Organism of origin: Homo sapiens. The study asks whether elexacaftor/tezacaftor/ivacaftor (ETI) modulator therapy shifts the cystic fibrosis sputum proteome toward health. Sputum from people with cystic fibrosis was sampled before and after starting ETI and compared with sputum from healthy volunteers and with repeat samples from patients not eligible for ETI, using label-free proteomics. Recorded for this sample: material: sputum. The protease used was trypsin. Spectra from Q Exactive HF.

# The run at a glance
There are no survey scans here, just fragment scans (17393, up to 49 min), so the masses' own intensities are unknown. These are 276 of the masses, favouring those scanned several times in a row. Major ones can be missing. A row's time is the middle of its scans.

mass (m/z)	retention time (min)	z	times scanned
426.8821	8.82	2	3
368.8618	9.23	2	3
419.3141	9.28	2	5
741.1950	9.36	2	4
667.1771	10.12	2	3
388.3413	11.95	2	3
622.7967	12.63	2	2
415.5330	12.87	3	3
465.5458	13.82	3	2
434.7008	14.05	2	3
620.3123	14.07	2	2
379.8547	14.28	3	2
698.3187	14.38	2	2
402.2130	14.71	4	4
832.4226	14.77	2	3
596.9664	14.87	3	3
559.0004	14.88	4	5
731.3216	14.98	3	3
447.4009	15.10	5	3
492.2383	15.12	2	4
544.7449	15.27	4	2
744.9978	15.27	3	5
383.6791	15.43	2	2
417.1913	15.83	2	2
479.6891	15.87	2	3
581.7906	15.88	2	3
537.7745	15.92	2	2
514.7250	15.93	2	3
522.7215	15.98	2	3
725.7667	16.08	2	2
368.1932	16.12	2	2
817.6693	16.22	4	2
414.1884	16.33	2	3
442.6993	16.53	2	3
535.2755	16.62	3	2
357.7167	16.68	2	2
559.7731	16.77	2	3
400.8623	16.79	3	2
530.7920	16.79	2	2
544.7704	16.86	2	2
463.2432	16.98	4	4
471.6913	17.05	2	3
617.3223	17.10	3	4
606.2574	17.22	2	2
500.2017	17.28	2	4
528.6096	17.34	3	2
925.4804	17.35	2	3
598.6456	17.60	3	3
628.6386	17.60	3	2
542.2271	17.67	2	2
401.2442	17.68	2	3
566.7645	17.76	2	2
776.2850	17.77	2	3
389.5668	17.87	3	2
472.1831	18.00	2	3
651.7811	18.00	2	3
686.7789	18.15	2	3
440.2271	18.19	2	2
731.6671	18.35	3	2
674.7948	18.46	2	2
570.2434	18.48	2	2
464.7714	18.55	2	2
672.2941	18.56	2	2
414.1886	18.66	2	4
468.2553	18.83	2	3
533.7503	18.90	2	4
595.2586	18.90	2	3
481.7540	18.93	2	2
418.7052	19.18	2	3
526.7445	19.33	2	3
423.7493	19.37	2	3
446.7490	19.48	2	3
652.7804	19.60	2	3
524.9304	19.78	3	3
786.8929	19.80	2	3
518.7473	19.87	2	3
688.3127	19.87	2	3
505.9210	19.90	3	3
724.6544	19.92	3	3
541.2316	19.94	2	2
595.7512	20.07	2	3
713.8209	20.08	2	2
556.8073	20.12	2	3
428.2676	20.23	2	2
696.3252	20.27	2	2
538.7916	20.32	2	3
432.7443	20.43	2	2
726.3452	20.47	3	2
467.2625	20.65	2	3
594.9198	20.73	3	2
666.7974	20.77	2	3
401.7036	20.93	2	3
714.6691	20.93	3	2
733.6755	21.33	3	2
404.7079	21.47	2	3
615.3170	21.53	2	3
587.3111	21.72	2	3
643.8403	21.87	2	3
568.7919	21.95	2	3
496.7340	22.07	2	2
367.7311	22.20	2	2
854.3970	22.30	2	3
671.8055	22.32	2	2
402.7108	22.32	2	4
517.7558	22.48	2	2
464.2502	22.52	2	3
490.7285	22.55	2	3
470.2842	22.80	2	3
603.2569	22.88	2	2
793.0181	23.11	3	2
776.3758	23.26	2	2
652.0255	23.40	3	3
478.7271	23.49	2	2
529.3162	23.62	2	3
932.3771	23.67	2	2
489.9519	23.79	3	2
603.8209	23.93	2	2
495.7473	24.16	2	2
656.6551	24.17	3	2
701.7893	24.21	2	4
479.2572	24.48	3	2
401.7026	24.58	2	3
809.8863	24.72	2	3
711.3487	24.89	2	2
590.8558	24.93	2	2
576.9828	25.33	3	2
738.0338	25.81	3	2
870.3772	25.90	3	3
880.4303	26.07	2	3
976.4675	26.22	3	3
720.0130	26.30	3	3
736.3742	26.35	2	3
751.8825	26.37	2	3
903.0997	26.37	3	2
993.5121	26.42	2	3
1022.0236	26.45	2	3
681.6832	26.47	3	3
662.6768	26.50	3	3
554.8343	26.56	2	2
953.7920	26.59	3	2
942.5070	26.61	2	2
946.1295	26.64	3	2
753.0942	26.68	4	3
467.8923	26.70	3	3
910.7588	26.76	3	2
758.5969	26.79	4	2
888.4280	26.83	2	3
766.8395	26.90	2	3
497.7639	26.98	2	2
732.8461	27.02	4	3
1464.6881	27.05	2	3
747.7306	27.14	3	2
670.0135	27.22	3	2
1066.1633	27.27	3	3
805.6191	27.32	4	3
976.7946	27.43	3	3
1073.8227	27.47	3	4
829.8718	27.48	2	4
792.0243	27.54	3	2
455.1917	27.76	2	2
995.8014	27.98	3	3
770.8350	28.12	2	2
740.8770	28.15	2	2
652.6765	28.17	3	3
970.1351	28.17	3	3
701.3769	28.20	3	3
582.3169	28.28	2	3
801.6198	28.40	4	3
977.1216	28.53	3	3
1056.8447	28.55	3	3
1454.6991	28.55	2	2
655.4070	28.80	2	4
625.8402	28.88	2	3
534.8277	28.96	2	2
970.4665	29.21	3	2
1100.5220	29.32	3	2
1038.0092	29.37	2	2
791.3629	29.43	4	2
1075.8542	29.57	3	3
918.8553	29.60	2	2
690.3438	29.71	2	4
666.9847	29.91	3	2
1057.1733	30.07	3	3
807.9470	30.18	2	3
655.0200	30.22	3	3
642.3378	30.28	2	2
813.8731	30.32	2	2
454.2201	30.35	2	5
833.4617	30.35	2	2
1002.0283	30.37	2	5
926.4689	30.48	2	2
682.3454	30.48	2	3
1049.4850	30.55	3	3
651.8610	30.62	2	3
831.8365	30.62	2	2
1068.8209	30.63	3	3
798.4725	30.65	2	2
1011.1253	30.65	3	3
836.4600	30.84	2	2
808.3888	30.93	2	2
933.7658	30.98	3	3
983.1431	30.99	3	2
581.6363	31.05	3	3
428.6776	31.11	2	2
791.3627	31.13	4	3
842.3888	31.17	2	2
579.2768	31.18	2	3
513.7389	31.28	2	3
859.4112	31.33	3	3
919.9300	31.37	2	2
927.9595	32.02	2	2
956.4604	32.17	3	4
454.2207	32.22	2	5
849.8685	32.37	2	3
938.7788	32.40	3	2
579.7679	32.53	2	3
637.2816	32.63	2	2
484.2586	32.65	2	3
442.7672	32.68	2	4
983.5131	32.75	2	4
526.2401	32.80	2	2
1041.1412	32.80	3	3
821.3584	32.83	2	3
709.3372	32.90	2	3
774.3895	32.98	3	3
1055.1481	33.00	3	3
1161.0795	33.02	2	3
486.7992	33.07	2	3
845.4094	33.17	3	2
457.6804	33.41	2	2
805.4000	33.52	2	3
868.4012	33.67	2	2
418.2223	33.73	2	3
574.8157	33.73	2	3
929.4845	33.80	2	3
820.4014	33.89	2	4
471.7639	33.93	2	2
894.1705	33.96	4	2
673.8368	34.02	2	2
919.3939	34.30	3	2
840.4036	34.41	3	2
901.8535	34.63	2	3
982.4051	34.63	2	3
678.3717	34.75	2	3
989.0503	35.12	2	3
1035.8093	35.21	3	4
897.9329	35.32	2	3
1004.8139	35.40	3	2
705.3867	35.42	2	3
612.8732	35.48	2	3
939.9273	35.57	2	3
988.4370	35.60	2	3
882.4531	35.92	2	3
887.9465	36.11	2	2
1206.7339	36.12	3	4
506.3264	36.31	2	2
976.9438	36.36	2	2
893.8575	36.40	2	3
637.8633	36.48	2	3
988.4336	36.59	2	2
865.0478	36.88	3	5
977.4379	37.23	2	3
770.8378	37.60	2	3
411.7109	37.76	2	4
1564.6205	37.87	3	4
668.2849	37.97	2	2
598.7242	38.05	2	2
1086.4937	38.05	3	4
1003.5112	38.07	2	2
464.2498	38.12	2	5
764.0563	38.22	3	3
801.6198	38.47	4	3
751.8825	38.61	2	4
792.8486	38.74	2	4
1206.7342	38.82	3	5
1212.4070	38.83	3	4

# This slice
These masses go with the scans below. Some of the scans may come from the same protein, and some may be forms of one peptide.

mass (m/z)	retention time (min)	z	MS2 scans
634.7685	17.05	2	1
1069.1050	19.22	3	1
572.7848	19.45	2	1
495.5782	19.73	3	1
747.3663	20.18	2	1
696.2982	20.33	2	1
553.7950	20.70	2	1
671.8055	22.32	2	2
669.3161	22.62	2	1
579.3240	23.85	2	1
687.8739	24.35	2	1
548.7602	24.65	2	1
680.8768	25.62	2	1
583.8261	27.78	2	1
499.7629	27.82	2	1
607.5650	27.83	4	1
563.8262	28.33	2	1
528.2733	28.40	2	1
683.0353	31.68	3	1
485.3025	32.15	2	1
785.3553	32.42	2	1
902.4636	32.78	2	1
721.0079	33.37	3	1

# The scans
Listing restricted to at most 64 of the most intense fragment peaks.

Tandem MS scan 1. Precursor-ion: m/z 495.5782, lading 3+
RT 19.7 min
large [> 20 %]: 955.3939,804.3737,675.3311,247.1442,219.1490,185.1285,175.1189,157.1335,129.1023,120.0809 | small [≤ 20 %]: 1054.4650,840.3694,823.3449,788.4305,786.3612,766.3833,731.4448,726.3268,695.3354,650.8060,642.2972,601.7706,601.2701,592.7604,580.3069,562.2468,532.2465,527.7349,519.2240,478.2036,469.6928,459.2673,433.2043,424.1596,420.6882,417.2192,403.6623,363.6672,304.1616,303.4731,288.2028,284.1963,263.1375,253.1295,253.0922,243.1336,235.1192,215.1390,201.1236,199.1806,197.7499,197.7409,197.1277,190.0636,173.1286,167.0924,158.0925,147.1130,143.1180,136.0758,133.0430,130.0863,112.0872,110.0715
Peaks accounted for:
175.1189,y1 +R
417.2192,y3 +NQ
532.2465,y4 +D
726.3268,y5 +H[+57.0215]
363.6672,y5^2+
840.3694,y6 +N
420.6882,y6^2+
955.3939,y7 +D
478.2036,y7^2+
1054.4650,y8 +V
527.7349,y8^2+
601.2701,y9^2+ +F
650.8060,y10^2+ +V
185.1285,b2 +AL
284.1963,b3 +V
158.0925,y1-17
823.3449,y6-17
469.6928,y7-17^2+
519.2240,y8-17^2+
592.7604,y9-17^2+
642.2972,y10-17^2+
157.1335,a2
219.1490,int(VF-28)
247.1442,int(VF)
424.1596,int(DNH[+57.0215])
110.0715,H immonium
112.0872,R-17 immonium
120.0809,F immonium
601.7706,y9^2+ isotope
Rank 1: ALVFVDNH[+57.0215]DNQR (0.90)
Protein: Alpha-amylase 1A (AMY1A, P0DUB6) (or a close relative)

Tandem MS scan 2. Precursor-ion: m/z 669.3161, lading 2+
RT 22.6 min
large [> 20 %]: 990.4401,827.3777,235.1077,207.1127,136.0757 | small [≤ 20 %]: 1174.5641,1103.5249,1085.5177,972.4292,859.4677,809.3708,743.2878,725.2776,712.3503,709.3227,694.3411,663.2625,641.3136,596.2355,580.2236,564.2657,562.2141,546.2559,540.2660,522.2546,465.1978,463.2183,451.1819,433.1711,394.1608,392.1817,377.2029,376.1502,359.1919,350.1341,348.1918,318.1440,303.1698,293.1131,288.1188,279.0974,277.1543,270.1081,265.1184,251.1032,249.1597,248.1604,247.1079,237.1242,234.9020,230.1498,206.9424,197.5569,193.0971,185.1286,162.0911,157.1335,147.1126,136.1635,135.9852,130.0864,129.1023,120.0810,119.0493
Peaks accounted for:
147.1126,y1 +K
248.1604,y2 +T
377.2029,y3 +E
540.2660,y4 +Y
641.3136,y5 +T
712.3503,y6 +A
827.3777,y7 +D
990.4401,y8 +Y
1103.5249,y9 +L
1174.5641,y10 +A
235.1077,b2 +YA
348.1918,b3 +L
129.1023,y1-18
130.0864,y1-17
230.1498,y2-18
359.1919,y3-18
522.2546,y4-18
694.3411,y6-18
809.3708,y7-18
972.4292,y8-18
1085.5177,y9-18
207.1127,a2
157.1335,int(AL-28)
185.1286,int(AL)
237.1242,int(TY-28)
247.1079,int(TY-18)
249.1597,int(LY-28)
251.1032,int(YD-28)
265.1184,int(TY)
270.1081,int(DAT-18)
277.1543,int(LY)
279.0974,int(YD)
288.1188,int(DAT)
293.1131,int(YE)
350.1341,int(YDA)
376.1502,int(TYE-18)
392.1817,int(LYD)
394.1608,int(TYE)
451.1819,int(YDAT)
463.2183,int(ALYD)
465.1978,int(ATYE)
136.0757,Y immonium
Rank 1: YALYDATYETK (0.99)
Protein: Cofilin-1 (CFL1, P23528) (or a close relative)

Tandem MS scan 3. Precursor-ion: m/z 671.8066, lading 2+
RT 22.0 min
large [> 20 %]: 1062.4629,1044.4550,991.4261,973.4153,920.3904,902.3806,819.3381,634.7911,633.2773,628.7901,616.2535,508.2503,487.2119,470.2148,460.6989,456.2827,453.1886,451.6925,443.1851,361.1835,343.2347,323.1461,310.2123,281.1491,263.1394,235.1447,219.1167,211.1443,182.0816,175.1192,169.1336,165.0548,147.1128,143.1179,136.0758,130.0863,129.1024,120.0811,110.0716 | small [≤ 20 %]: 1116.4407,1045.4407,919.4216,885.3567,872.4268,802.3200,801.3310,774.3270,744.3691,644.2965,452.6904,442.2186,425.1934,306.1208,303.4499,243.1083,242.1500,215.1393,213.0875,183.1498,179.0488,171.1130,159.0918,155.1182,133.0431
Peaks accounted for:
182.0816,y1 +Y
281.1491,y2 +V
323.1461,b3 +QGH
470.2148,b4 +F
633.2773,b5 +Y
819.3381,b7 +GE
920.3904,b8 +T
460.6989,b8^2+
991.4261,b9 +A
1062.4629,b10 +A
263.1394,y2-18
306.1208,b3-17
453.1886,b4-17
616.2535,b5-17
801.3310,b7-18
802.3200,b7-17
902.3806,b8-18
451.6925,b8-18^2+
973.4153,b9-18
487.2119,b9-18^2+
1044.4550,b10-18
1045.4407,b10-17
442.2186,a4
143.1179,int(AV-28)
171.1130,int(AV)
242.1500,int(AAV)
110.0716,H immonium
120.0811,F immonium
136.0758,Y immonium
Rank 1: QGHFYGETAAVY (0.99)
Protein: Polymeric immunoglobulin receptor (PIGR, P01833)

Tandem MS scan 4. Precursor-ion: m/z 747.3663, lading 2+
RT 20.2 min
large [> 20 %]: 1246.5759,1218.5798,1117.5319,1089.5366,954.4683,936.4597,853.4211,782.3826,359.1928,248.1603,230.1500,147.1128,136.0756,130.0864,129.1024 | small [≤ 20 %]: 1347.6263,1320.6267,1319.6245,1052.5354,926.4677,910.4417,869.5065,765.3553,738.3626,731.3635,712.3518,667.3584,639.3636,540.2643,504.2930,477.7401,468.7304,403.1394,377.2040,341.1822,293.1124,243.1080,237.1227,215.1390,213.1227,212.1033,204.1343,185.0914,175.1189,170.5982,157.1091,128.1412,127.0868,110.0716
Relative to scan 2, this peptide measures about 156.10 Da heavier. The peaks in common include that scan's y1, y2, y3, y4 and y6. Shifted by that mass: scan 2's b3 to 504.2930 (b4 here).
Peaks accounted for:
147.1128,y1 +K
248.1603,y2 +T
377.2040,y3 +E
540.2643,y4 +Y
712.3518,y6 +AT
504.2930,b4
667.3584,b5 +Y
782.3826,b6 +D
853.4211,b7 +A
954.4683,b8 +T
477.7401,b8^2+
1117.5319,b9 +Y
1246.5759,b10 +E
1347.6263,b11 +T
129.1024,y1-18
130.0864,y1-17
230.1500,y2-18
359.1928,y3-18
1319.6245,y11-18
765.3553,b6-17
936.4597,b8-18
468.7304,b8-18^2+
639.3636,a5
926.4677,a8
1089.5366,a9
1218.5798,a10
738.3626,prec-18^2+
293.1124,int(YE)
136.0756,Y immonium
1320.6267,y11-18 isotope
Rank 1: RYALYDATYETK (0.99)
Protein: Cofilin-1 (CFL1, P23528) (or a close relative)

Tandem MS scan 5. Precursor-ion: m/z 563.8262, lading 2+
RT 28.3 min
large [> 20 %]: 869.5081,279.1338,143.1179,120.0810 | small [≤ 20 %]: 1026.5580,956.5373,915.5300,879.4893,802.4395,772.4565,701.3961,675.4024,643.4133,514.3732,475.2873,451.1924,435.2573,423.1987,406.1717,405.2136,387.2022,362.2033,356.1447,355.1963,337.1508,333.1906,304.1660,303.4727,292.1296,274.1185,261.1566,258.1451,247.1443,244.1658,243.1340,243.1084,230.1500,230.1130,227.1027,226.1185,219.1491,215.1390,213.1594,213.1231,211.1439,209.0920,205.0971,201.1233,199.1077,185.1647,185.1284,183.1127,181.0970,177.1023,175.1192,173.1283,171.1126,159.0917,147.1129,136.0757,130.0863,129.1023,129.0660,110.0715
Peaks accounted for:
175.1192,y1 +R
514.3732,y4 +LLL
643.4133,y5 +E
772.4565,y6 +E
869.5081,y7 +P
435.2573,y7^2+
956.5373,y8 +S
171.1126,b1 +[+57.0215]-L
258.1451,b2 +S
355.1963,b3 +P
143.1179,a1
230.1500,a2
356.1447,int(PEE)
Rank 1: [+57.0215]-LSPEELLLR (0.85); or none of these (0.15)
Protein: Plastin-2 (LCP1, P13796) (or a close relative)

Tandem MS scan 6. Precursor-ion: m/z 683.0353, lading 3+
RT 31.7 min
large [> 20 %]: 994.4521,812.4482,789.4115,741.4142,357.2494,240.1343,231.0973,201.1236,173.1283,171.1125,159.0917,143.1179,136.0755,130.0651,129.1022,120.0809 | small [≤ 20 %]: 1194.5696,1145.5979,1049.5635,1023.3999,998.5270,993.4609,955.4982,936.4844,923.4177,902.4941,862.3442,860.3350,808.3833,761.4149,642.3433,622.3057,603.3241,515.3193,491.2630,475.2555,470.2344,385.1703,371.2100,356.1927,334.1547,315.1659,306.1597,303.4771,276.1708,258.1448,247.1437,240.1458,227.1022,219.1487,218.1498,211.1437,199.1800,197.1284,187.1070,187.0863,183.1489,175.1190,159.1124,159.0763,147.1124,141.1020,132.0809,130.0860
Peaks accounted for:
147.1124,y1 +K
357.2494,y3 +PL
515.3193,y5 +SA
741.4142,y7 +PE
371.2100,y7^2+
812.4482,y8 +A
998.5270,y9 +W
1145.5979,y10 +F
258.1448,b2 +KE
642.3433,b5 +D[+57.0215]LV
789.4115,b6 +F
902.4941,b7 +I
1049.5635,b8 +F
129.1022,y1-18
130.0860,y1-17
240.1343,b2-18
761.4149,a6
159.0763,int(SA)
183.1489,int(PL-28)
211.1437,int(PL)
219.1487,int(VF-28)
227.1022,int(PE)
247.1437,int(VF)
306.1597,int(FW-28)
334.1547,int(FW)
385.1703,int(APES)
120.0809,F immonium
159.0917,W immonium
Rank 1: KED[+57.0215]LVFIFWAPESAPLK (0.25); or KE[+57.0215]DLVFIFWAPESAPLK (0.25); or [+57.0215]-KEDLVFIFWAPESAPLK (0.15); or none of these (0.35)
Positional isomers that this scan does not fully resolve.
Protein: Cofilin-1 (CFL1, P23528) (or a close relative), if the peptide is right

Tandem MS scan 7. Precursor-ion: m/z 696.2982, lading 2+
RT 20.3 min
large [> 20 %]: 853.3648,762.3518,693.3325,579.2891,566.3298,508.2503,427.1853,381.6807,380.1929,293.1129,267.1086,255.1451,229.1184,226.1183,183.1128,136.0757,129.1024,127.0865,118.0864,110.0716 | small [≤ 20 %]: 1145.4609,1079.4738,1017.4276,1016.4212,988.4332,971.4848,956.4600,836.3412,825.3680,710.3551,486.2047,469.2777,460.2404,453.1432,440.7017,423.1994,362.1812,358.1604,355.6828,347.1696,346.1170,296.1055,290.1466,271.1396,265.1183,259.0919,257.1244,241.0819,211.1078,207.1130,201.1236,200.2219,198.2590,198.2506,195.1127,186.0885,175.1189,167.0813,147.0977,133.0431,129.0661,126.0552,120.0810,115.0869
Peaks accounted for:
118.0864,y1 +V
267.1086,b2 +HE
380.1929,b3 +L
508.2503,b4 +Q
579.2891,b5 +A
290.1466,b5^2+
693.3325,b6 +N
347.1696,b6^2+
853.3648,b7 +C[+57.0215]
427.1853,b7^2+
1016.4212,b8 +Y
1145.4609,b9 +E
229.1184,y2-18
358.1604,y3-18
362.1812,b3-18
836.3412,b7-17
825.3680,a7
988.4332,a8
186.0885,int(AN)
241.0819,int(EE-18)
259.0919,int(EE)
265.1183,int(YE-28)
293.1129,int(YE)
346.1170,int(ANC[+57.0215])
453.1432,int(C[+57.0215]YE)
110.0716,H immonium
133.0431,C(cam) immonium
136.0757,Y immonium
Rank 1: HELQANC[+57.0215]YEEV (0.99)
Protein: Cofilin-1 (CFL1, P23528)

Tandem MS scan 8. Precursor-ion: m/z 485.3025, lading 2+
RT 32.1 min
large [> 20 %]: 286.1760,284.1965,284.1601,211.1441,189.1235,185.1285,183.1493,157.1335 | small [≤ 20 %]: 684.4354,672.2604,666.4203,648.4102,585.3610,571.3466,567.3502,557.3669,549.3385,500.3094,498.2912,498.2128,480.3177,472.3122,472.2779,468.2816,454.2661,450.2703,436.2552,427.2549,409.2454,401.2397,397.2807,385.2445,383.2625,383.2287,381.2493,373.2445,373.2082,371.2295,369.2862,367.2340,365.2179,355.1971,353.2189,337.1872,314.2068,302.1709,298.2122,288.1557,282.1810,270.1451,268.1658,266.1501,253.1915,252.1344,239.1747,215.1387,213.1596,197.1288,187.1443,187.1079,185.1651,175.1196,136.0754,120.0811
Peaks accounted for:
189.1235,y2 +LG
286.1760,y3 +P
385.2445,y4 +V
185.1285,b2 +AL
284.1965,b3 +V
371.2295,b4 +S
472.2779,b5 +T
585.3610,b6 +L
684.4354,b7 +V
268.1658,y3-18
367.2340,y4-18
353.2189,b4-18
454.2661,b5-18
567.3502,b6-18
666.4203,b7-18
157.1335,a2
557.3669,a6
183.1493,int(PL-28)
185.1651,int(LV-28)
187.1079,int(VS)
187.1443,int(TL-28)
197.1288,int(VP)
211.1441,int(PL)
213.1596,int(LV)
215.1387,int(TL)
270.1451,int(VST-18)
284.1601,int(STL-18)
288.1557,int(VST)
302.1709,int(STL)
314.2068,int(TLV)
401.2397,int(LVST)
Rank 1: ALVSTLVPLG (0.99)
Protein: Polymeric immunoglobulin receptor (PIGR, P01833)

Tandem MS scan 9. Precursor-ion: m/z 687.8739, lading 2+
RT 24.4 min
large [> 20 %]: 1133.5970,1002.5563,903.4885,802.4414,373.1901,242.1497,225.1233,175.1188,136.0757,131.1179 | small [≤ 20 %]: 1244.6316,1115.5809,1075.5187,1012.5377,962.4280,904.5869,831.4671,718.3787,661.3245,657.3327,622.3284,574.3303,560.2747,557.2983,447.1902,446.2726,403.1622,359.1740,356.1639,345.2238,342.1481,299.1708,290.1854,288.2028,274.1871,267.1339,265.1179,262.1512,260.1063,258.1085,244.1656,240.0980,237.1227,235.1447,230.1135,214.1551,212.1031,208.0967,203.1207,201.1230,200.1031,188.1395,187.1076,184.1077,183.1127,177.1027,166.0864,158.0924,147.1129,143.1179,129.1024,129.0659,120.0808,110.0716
Peaks accounted for:
175.1188,y1 +R
274.1871,y2 +V
345.2238,y3 +A
446.2726,y4 +T
574.3303,y5 +Q
802.4414,y7 +DI
903.4885,y8 +T
1002.5563,y9 +V
1133.5970,y10 +M
242.1497,b2 +IQ
373.1901,b3 +M
158.0924,y1-17
557.2983,y5-17
1115.5809,y10-18
1244.6316,y11-17
622.3284,y11-18^2+
225.1233,b2-17
356.1639,b3-17
214.1551,a2
183.1127,int(VT-18)
201.1230,int(VT)
212.1031,int(QT-18)
230.1135,int(QT)
260.1063,int(QM)
359.1740,int(QMV)
447.1902,int(MVTD)
Rank 1: IQMVTDIQTAVR (0.99)
Protein: Prosaposin (PSAP, P07602)

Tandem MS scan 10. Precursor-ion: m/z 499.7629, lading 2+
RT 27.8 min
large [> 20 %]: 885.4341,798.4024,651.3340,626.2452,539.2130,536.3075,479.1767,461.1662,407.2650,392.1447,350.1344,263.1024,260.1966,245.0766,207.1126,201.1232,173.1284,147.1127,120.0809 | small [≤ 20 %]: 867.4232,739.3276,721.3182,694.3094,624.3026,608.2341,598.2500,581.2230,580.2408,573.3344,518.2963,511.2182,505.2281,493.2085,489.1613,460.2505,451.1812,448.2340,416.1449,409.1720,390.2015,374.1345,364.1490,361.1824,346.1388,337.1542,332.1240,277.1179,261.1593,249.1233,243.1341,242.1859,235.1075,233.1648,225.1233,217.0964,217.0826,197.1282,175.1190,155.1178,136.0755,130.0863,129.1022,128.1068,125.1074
Peaks accounted for:
147.1127,y1 +K
260.1966,y2 +I
407.2650,y3 +F
536.3075,y4 +E
651.3340,y5 +D
798.4024,y6 +F
885.4341,y7 +S
201.1232,b2 +IS
739.3276,b6
129.1022,y1-18
130.0863,y1-17
242.1859,y2-18
518.2963,y4-18
867.4232,y7-18
721.3182,b6-18
173.1284,a2
207.1126,int(SF-28)
217.0826,int(DE-28)
217.0964,int(SF-18)
233.1648,int(FI-28)
235.1075,int(SF)
245.0766,int(DE)
249.1233,int(EF-28)
261.1593,int(FI)
263.1024,int(FD)
277.1179,int(EF)
332.1240,int(SFD-18)
350.1344,int(SFD)
374.1345,int(FDE-18)
390.2015,int(EFI)
392.1447,int(FDE)
479.1767,int(SFDE)
505.2281,int(DEFI)
539.2130,int(FDEF)
120.0809,F immonium
Rank 1: ISFDEFIK (0.99)
Protein: Plastin-2 (LCP1, P13796)

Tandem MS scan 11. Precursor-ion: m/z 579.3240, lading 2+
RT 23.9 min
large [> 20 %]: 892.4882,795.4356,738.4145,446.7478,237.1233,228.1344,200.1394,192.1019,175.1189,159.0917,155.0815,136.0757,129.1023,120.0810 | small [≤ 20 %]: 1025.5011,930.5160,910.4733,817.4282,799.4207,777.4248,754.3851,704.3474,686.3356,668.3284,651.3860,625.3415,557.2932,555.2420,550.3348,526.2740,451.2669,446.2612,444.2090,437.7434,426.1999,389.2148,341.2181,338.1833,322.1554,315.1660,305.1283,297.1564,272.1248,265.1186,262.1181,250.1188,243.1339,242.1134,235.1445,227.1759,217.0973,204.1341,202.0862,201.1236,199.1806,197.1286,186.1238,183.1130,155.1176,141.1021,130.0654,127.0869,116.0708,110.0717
Peaks accounted for:
446.2612,y4
704.3474,y6 +EE
817.4282,y7 +L
930.5160,y8 +I
228.1344,b2 +NI
341.2181,b3 +I
243.1339,y2-18
557.2932,y5-18
686.3356,y6-18
799.4207,y7-18
200.1394,a2
297.1564,int(EGK-18)
315.1660,int(EGK)
444.2090,int(EEGK)
Rank 1: NIILEEGKEI (0.80); or none of these (0.20)
Protein: Cofilin-1 (CFL1, P23528), if the peptide is right

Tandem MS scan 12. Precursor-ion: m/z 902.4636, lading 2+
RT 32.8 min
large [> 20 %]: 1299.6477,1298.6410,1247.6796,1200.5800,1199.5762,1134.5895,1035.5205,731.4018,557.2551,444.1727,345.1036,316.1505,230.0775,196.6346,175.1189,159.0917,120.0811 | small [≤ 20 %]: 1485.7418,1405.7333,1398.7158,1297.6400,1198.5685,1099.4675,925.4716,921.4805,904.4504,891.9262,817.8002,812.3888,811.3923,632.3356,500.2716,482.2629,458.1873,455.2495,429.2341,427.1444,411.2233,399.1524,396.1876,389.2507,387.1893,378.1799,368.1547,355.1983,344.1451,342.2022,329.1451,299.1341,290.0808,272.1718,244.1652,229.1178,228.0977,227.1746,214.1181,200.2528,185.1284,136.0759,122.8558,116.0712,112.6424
Peaks accounted for:
175.1189,y1 +R
389.2507,y3 +TL
632.3356,y5 +NE
731.4018,y6 +V
921.4805,y7 +W[+3.9949]
1035.5205,y8 +N
1134.5895,y9 +V
1247.6796,y10 +I
214.1181,b2 +VN
329.1451,b3 +D
444.1727,b4 +D
557.2551,b5 +I
904.4504,y7-17
427.1444,b4-17
227.1746,int(II)
229.1178,int(DI)
230.0775,int(ND)
342.2022,int(DII)
344.1451,int(DDI)
345.1036,int(NDD)
458.1873,int(NDDI)
159.0917,W immonium
Rank 1: VNDDIIVNW[+3.9949]VNETLR (0.90)
Protein: Plastin-2 (LCP1, P13796)

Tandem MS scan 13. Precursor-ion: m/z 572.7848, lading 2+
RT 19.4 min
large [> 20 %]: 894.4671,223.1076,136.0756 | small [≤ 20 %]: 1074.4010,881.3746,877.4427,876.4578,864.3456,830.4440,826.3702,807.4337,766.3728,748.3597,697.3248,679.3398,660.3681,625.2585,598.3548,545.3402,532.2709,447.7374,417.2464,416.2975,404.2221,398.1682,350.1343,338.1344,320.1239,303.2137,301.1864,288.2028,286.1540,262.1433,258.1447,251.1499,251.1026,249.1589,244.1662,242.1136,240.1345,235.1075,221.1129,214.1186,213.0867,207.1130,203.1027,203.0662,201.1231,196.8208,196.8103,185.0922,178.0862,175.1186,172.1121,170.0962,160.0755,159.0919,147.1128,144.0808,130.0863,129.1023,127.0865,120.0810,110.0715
Peaks accounted for:
147.1128,y1 +K
303.2137,y2 +R
416.2975,y3 +I
545.3402,y4 +E
660.3681,y5 +D
807.4337,y6 +F
404.2221,y6^2+
894.4671,y7 +S
447.7374,y7^2+
251.1026,b2 +SY
338.1344,b3 +S
129.1023,y1-18
130.0863,y1-17
876.4578,y7-18
877.4427,y7-17
320.1239,b3-18
223.1076,a2
207.1130,int(SF-28)
235.1075,int(SF)
350.1343,int(SFD)
398.1682,int(YSF)
120.0810,F immonium
136.0756,Y immonium
Rank 1: SYSFDEIRK (0.99)
Protein: Nicotinamide phosphoribosyltransferase (NAMPT, P43490)

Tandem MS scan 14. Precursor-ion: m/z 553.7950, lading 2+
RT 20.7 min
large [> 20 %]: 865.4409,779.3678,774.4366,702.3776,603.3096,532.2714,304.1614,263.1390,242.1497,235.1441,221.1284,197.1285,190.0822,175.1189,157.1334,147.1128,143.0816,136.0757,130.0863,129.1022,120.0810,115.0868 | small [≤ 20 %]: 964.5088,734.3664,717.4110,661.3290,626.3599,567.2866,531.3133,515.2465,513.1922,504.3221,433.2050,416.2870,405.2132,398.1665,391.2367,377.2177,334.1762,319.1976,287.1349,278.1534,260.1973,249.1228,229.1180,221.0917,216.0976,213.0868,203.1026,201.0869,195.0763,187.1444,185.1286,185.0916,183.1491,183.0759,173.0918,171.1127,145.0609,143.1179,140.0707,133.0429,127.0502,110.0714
Peaks accounted for:
175.1189,y1 +R
304.1614,y2 +E
433.2050,y3 +E
532.2714,y4 +V
603.3096,y5 +A
702.3776,y6 +V
865.4409,y7 +Y
964.5088,y8 +V
143.0816,b2 +AA
242.1497,b3 +V
405.2132,b4 +Y
287.1349,y2-17
515.2465,y4-17
115.0868,a2
377.2177,a4
143.1179,int(AV-28)
171.1127,int(AV)
229.1180,int(VE)
235.1441,int(VY-28)
263.1390,int(VY)
334.1762,int(AVY)
136.0757,Y immonium
Rank 1: AAVYVAVEER (0.99)
Protein: Polymeric immunoglobulin receptor (PIGR, P01833)

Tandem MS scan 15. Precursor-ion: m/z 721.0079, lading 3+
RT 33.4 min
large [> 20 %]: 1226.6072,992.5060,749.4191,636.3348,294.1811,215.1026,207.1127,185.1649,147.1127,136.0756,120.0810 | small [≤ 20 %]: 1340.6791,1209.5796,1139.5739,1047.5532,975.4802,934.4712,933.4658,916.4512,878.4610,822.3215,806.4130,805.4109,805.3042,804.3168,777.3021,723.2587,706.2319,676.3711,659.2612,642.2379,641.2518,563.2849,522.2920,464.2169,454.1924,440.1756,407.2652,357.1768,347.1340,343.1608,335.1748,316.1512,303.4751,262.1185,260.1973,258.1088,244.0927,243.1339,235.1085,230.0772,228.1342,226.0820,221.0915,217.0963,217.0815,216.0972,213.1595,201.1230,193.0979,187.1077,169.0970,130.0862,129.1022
Peaks accounted for:
147.1127,y1 +K
294.1811,y2 +F
407.2652,y3 +L
522.2920,y4 +D
636.3348,y5 +N
749.4191,y6 +L
878.4610,y7 +E
992.5060,y8 +N
1139.5739,y9 +F
1226.6072,y10 +S
215.1026,b2 +VD
316.1512,b3 +T
659.2612,b7
822.3215,b8 +Y
129.1022,y1-18
130.0862,y1-17
975.4802,y8-17
1209.5796,y10-17
641.2518,b7-18
642.2379,b7-17
804.3168,b8-18
805.3042,b8-17
187.1077,a2
193.0979,int(GY-28)
201.1230,int(IS)
207.1127,int(SF-28)
216.0972,int(NE-28)
217.0815,int(DT)
217.0963,int(SF-18)
221.0915,int(GY)
226.0820,int(NE-18)
228.1342,int(LN)
230.0772,int(ND)
235.1085,int(SF)
243.1339,int(EL)
244.0927,int(NE)
262.1185,int(FN)
343.1608,int(LND)
357.1768,int(NEL)
120.0810,F immonium
136.0756,Y immonium
Rank 1: VDTDGNGYISFNELNDLFK (0.99)
Protein: Plastin-2 (LCP1, P13796)

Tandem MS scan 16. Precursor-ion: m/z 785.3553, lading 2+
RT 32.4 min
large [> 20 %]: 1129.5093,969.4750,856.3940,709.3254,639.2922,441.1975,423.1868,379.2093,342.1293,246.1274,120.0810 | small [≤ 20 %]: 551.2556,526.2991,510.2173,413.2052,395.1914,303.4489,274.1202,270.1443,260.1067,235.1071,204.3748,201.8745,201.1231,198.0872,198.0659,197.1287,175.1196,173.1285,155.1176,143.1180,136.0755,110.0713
Peaks accounted for:
175.1196,y1 +R
379.2093,y3 +FG
551.2556,y5 +GD
709.3254,y7 +GT
856.3940,y8 +F
969.4750,y9 +I
1129.5093,y10 +C[+57.0215]
342.1293,b3 +[-17.0265]-QET
441.1975,b4 +V
423.1868,b4-18
413.2052,a4
173.1285,int(TV-28)
201.1231,int(TV)
246.1274,int(C[+57.0215]I-28)
260.1067,int(VC[+57.0215])
274.1202,int(C[+57.0215]I)
120.0810,F immonium
Rank 1: [-17.0265]-QETVC[+57.0215]IFGTGDFGR (0.99)
Protein: Metalloreductase STEAP4 (STEAP4, Q687X5)

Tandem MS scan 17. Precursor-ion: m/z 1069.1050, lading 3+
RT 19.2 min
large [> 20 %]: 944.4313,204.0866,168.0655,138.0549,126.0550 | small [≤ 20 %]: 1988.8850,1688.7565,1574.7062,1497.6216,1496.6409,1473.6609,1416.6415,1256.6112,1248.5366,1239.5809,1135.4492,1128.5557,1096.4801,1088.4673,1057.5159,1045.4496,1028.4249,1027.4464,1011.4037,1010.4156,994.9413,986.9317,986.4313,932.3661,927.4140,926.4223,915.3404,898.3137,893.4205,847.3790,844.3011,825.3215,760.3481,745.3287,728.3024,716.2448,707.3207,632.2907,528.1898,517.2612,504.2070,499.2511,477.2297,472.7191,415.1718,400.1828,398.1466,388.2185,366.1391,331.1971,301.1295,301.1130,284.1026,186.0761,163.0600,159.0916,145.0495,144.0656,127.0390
Peaks accounted for:
331.1971,y3 +PSK
388.2185,y4 +G
517.2612,y5 +E
632.2907,y6 +D
760.3481,y7 +Q
847.3790,y8 +S
944.4313,y9 +P
472.7191,y9^2+
1057.5159,y10 +L
1128.5557,y11 +A
1256.6112,y12 +Q
1416.6415,y13 +C[+57.0215]
1473.6609,y14 +G
1574.7062,y15 +T
1688.7565,y16 +N
301.1295,b2 +WN
415.1718,b3 +N
932.3661,b8
1045.4496,b9 +L
499.2511,y5-18
926.4223,y9-18
1239.5809,y12-17
284.1026,b2-17
398.1466,b3-17
716.2448,b6-17
844.3011,b7-17
915.3404,b8-17
1027.4464,b9-18
1028.4249,b9-17
138.0549,oxonium HexNAc fragment
144.0656,oxonium HexNAc fragment
168.0655,oxonium HexNAc-2H2O
186.0761,oxonium HexNAc-H2O
204.0866,oxonium HexNAc
366.1391,oxonium HexHexNAc
528.1898,oxonium Hex2HexNAc
994.9413,Y0^2+
1096.4801,Y1^2+
1988.8850,Y0
159.0916,W immonium
Rank 1: WN[+1216.4229]NTGC[+57.0215]QALPSQDEGPSK (0.90)
Protein: Polymeric immunoglobulin receptor (PIGR, P01833)

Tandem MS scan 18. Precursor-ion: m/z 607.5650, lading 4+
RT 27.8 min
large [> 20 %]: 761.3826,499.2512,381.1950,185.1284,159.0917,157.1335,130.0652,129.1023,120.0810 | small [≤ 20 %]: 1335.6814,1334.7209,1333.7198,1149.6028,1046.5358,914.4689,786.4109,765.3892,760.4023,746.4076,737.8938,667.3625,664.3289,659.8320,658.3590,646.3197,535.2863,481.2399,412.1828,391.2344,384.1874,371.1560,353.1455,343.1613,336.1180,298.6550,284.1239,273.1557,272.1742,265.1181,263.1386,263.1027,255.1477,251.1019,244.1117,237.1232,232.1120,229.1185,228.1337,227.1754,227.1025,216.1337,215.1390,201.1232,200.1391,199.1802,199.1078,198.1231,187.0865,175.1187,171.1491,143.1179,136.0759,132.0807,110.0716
Peaks accounted for:
263.1386,y2 +PF
391.2344,y3 +K
535.2863,y5 +GS
664.3289,y6 +E
761.3826,y7 +P
381.1950,y7^2+
185.1284,b2 +AI
1333.7198,b12
667.3625,b12^2+
760.4023,b13^2+ +W
646.3197,y6-18
658.3590,b12-18^2+
157.1335,a2
198.1231,int(SK-18)
199.1078,int(PE-28)
199.1802,int(IL-28)
200.1391,int(NL-28)
201.1232,int(LD-28)
216.1337,int(SK)
227.1025,int(PE)
227.1754,int(IL)
228.1337,int(NL)
229.1185,int(LD)
273.1557,int(GSK)
284.1239,int(PEG)
371.1560,int(PEGS)
499.2512,int(PEGSK)
110.0716,H immonium
120.0810,F immonium
159.0917,W immonium
1334.7209,b12 isotope
Rank 1: AILDKLHNLNSNWFPEGSKPF (0.90)
Protein: Alpha-amylase 1A (AMY1A, P0DUB6)

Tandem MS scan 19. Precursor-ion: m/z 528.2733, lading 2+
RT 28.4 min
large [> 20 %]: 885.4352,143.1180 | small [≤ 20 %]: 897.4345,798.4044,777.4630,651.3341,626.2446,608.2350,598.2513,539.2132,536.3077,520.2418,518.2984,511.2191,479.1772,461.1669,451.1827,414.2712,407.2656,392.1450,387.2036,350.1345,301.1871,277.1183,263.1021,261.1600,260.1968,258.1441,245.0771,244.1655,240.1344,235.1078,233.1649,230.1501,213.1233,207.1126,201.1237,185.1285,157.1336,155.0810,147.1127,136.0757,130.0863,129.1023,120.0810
Compared with scan 10, this peptide measures about 57.02 Da heavier. Shared peaks include scan 10's y1, y2, y3, y4, y5, y6 and y7. Shifted by that mass: that scan's b2 to 258.1441.
Peaks accounted for:
147.1127,y1 +K
260.1968,y2 +I
407.2656,y3 +F
536.3077,y4 +E
651.3341,y5 +D
798.4044,y6 +F
885.4352,y7 +S
258.1441,b2 +[+57.0215]-IS
520.2418,b4 +FD
129.1023,y1-18
130.0863,y1-17
518.2984,y4-18
240.1344,b2-18
387.2036,b3-18
143.1180,a1
230.1501,a2
207.1126,int(SF-28)
233.1649,int(FI-28)
235.1078,int(SF)
245.0771,int(DE)
261.1600,int(FI)
263.1021,int(FD)
277.1183,int(EF)
350.1345,int(SFD)
392.1450,int(FDE)
479.1772,int(SFDE)
539.2132,int(FDEF)
120.0810,F immonium
Rank 1: [+57.0215]-ISFDEFIK (0.90)
Protein: Plastin-2 (LCP1, P13796)

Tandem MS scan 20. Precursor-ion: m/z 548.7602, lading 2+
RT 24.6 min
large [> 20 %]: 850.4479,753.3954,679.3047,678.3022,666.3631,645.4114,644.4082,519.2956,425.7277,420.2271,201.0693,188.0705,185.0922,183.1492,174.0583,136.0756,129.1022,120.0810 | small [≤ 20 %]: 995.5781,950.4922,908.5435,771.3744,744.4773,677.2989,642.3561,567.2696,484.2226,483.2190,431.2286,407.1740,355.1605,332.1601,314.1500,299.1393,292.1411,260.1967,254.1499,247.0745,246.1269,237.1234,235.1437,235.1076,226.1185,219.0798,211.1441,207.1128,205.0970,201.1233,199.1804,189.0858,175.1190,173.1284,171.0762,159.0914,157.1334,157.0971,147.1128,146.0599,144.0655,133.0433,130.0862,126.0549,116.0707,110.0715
Peaks accounted for:
147.1128,y1 +K
260.1967,y2 +L
420.2271,y3 +C[+57.0215]
519.2956,y4 +V
666.3631,y5 +F
753.3954,y6 +S
850.4479,y7 +P
425.7277,y7^2+
247.0745,b2 +MD
677.2989,b6
129.1022,y1-18
130.0862,y1-17
219.0798,a2
314.1500,int(PSF-18)
332.1601,int(PSF)
407.1740,int(FVC[+57.0215])
431.2286,int(PSFV)
120.0810,F immonium
133.0433,C(cam) immonium
Rank 1: MDPSFVC[+57.0215]LK (0.99)
Protein: Prosaposin (PSAP, P07602)

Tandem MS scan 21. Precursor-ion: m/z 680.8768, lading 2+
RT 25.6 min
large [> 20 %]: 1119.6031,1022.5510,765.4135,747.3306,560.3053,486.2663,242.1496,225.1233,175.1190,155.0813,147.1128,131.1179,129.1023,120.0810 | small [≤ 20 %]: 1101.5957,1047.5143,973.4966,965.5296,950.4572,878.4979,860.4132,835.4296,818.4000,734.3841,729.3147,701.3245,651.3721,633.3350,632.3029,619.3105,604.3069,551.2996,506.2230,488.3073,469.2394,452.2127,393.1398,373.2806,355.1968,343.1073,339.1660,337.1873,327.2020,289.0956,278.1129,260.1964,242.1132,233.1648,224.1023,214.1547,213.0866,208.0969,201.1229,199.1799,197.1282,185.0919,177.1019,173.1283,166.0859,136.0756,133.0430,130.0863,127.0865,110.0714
Peaks accounted for:
147.1128,y1 +K
260.1964,y2 +L
373.2806,y3 +L
488.3073,y4 +D
651.3721,y5 +Y
765.4135,y6 +N
878.4979,y7 +I
965.5296,y8 +S
1022.5510,y9 +G
1119.6031,y10 +P
560.3053,y10^2+
242.1496,b2 +IQ
129.1023,y1-18
130.0863,y1-17
1101.5957,y10-18
551.2996,y10-18^2+
225.1233,b2-17
214.1547,a2
127.0865,int(PG-28)
155.0813,int(PG)
173.1283,int(SI-28)
201.1229,int(SI)
224.1023,int(PGS-18)
242.1132,int(PGS)
278.1129,int(NY)
355.1968,int(PGSI)
393.1398,int(NYD)
469.2394,int(PGSIN)
506.2230,int(INYD)
632.3029,int(PGSINY)
136.0756,Y immonium
Rank 1: IQPGSINYDLLK (0.99)
Protein: Plastin-2 (LCP1, P13796)

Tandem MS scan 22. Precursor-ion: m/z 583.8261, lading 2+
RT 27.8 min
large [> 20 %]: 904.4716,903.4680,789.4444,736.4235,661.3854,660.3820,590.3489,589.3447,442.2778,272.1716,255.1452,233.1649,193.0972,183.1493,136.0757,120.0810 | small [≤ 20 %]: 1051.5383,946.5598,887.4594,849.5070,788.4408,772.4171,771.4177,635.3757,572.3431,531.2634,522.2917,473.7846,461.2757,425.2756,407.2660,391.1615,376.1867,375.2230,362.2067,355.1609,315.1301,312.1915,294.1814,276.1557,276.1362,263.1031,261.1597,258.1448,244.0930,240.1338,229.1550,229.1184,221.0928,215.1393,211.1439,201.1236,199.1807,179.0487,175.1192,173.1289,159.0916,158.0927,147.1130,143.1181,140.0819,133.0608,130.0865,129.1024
Peaks accounted for:
147.1130,y1 +K
276.1557,y2 +E
375.2230,y3 +V
522.2917,y4 +F
635.3757,y5 +L
736.4235,y6 +T
849.5070,y7 +I
946.5598,y8 +P
473.7846,y8^2+
221.0928,b2 +GY
129.1024,y1-18
130.0865,y1-17
258.1448,y2-18
193.0972,a2
294.1814,int(PIT-18)
312.1915,int(PIT)
362.2067,int(TLF)
376.1867,int(FVE)
425.2756,int(PITL)
461.2757,int(TLFV)
572.3431,int(PITLF)
120.0810,F immonium
136.0757,Y immonium
Rank 1: GYPITLFVEK (0.99)
Protein: Heat shock protein HSP 90-alpha (HSP90AA1, P07900) (or a close relative)

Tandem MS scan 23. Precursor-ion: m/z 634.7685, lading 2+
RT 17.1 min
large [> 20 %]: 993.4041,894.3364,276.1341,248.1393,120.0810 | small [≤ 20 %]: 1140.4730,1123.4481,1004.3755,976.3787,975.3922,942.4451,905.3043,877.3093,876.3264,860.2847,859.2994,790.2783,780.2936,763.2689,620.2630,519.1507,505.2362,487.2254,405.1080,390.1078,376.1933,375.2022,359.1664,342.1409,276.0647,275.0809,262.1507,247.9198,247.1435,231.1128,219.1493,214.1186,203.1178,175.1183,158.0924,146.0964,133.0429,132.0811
Peaks accounted for:
175.1183,y1 +R
262.1507,y2 +S
376.1933,y3 +N
505.2362,y4 +E
620.2630,y5 +D
780.2936,y6 +C[+57.0215]
894.3364,y7 +N
993.4041,y8 +V
1140.4730,y9 +F
276.1341,b2 +[+57.0215]-AF
375.2022,b3 +V
158.0924,y1-17
359.1664,y3-17
487.2254,y4-18
763.2689,y6-17
877.3093,y7-17
975.3922,y8-18
976.3787,y8-17
1123.4481,y9-17
876.3264,b7-17
248.1393,a2
214.1186,int(VN)
219.1493,int(FV-28)
247.1435,int(FV)
275.0809,int(NC[+57.0215])
276.0647,int(C[+57.0215]D)
390.1078,int(NC[+57.0215]D)
405.1080,int(C[+57.0215]DE)
519.1507,int(NC[+57.0215]DE)
120.0810,F immonium
133.0429,C(cam) immonium
Rank 1: [+57.0215]-AFVNC[+57.0215]DENSR (0.85); or none of these (0.15)
Protein: Polymeric immunoglobulin receptor (PIGR, P01833)

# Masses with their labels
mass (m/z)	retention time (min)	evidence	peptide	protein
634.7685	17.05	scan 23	[+57.0215]-AFVNC[+57.0215]DENSR	PIGR
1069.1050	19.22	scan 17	WN[+1216.4229]NTGC[+57.0215]QALPSQDEGPSK	PIGR
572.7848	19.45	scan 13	SYSFDEIRK	NAMPT
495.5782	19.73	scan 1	ALVFVDNH[+57.0215]DNQR	AMY1A (or a close relative)
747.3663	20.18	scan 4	RYALYDATYETK	CFL1 (or a close relative)
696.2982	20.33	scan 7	HELQANC[+57.0215]YEEV	CFL1
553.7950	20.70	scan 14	AAVYVAVEER	PIGR
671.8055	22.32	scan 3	QGHFYGETAAVY	PIGR
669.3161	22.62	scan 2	YALYDATYETK	CFL1 (or a close relative)
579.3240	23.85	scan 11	NIILEEGKEI (uncertain)	CFL1, if the peptide is right
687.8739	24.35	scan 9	IQMVTDIQTAVR	PSAP
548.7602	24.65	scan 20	MDPSFVC[+57.0215]LK	PSAP
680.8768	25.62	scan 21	IQPGSINYDLLK	LCP1
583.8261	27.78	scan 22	GYPITLFVEK	HSP90AA1 (or a close relative)
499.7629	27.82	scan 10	ISFDEFIK	LCP1
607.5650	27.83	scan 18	AILDKLHNLNSNWFPEGSKPF	AMY1A
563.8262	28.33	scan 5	[+57.0215]-LSPEELLLR	LCP1 (or a close relative)
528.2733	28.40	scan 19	[+57.0215]-ISFDEFIK	LCP1
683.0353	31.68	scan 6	KED[+57.0215]LVFIFWAPESAPLK (only a guess)	CFL1 (or a close relative), if the peptide is right
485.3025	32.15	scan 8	ALVSTLVPLG	PIGR
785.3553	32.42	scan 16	[-17.0265]-QETVC[+57.0215]IFGTGDFGR	STEAP4
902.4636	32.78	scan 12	VNDDIIVNW[+3.9949]VNETLR	LCP1
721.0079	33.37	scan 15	VDTDGNGYISFNELNDLFK	LCP1

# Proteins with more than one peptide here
- Scans 1 and 18: 2 peptides of Alpha-amylase 1A (AMY1A, P0DUB6). These scans cover residues 224-244 and 307-318 of its 511 residues. 1 of the peptides could also come from a close relative.
- Scans 2, 4 and 7: 3 peptides of Cofilin-1 (CFL1, P23528). These scans cover residues 81-92 and 133-143 of its 166 residues. 2 of the peptides could also come from a close relative. Scans 6 and 11 may belong here too.
- Scans 3, 8, 14, 17 and 23: 5 peptides of Polymeric immunoglobulin receptor (PIGR, P01833). These scans cover residues 498-525, 548-565 and 639-648 of its 764 residues.
- Scans 5, 10, 12, 15, 19 and 21: 5 peptides of Plastin-2 (LCP1, P13796). These scans cover residues 21-39, 69-76, 264-272, 516-530 and 559-570 of its 627 residues. 1 of the peptides could also come from a close relative.
- Scans 9 and 20: 2 peptides of Prosaposin (PSAP, P07602). These scans cover residues 202-213 and 470-478 of its 524 residues.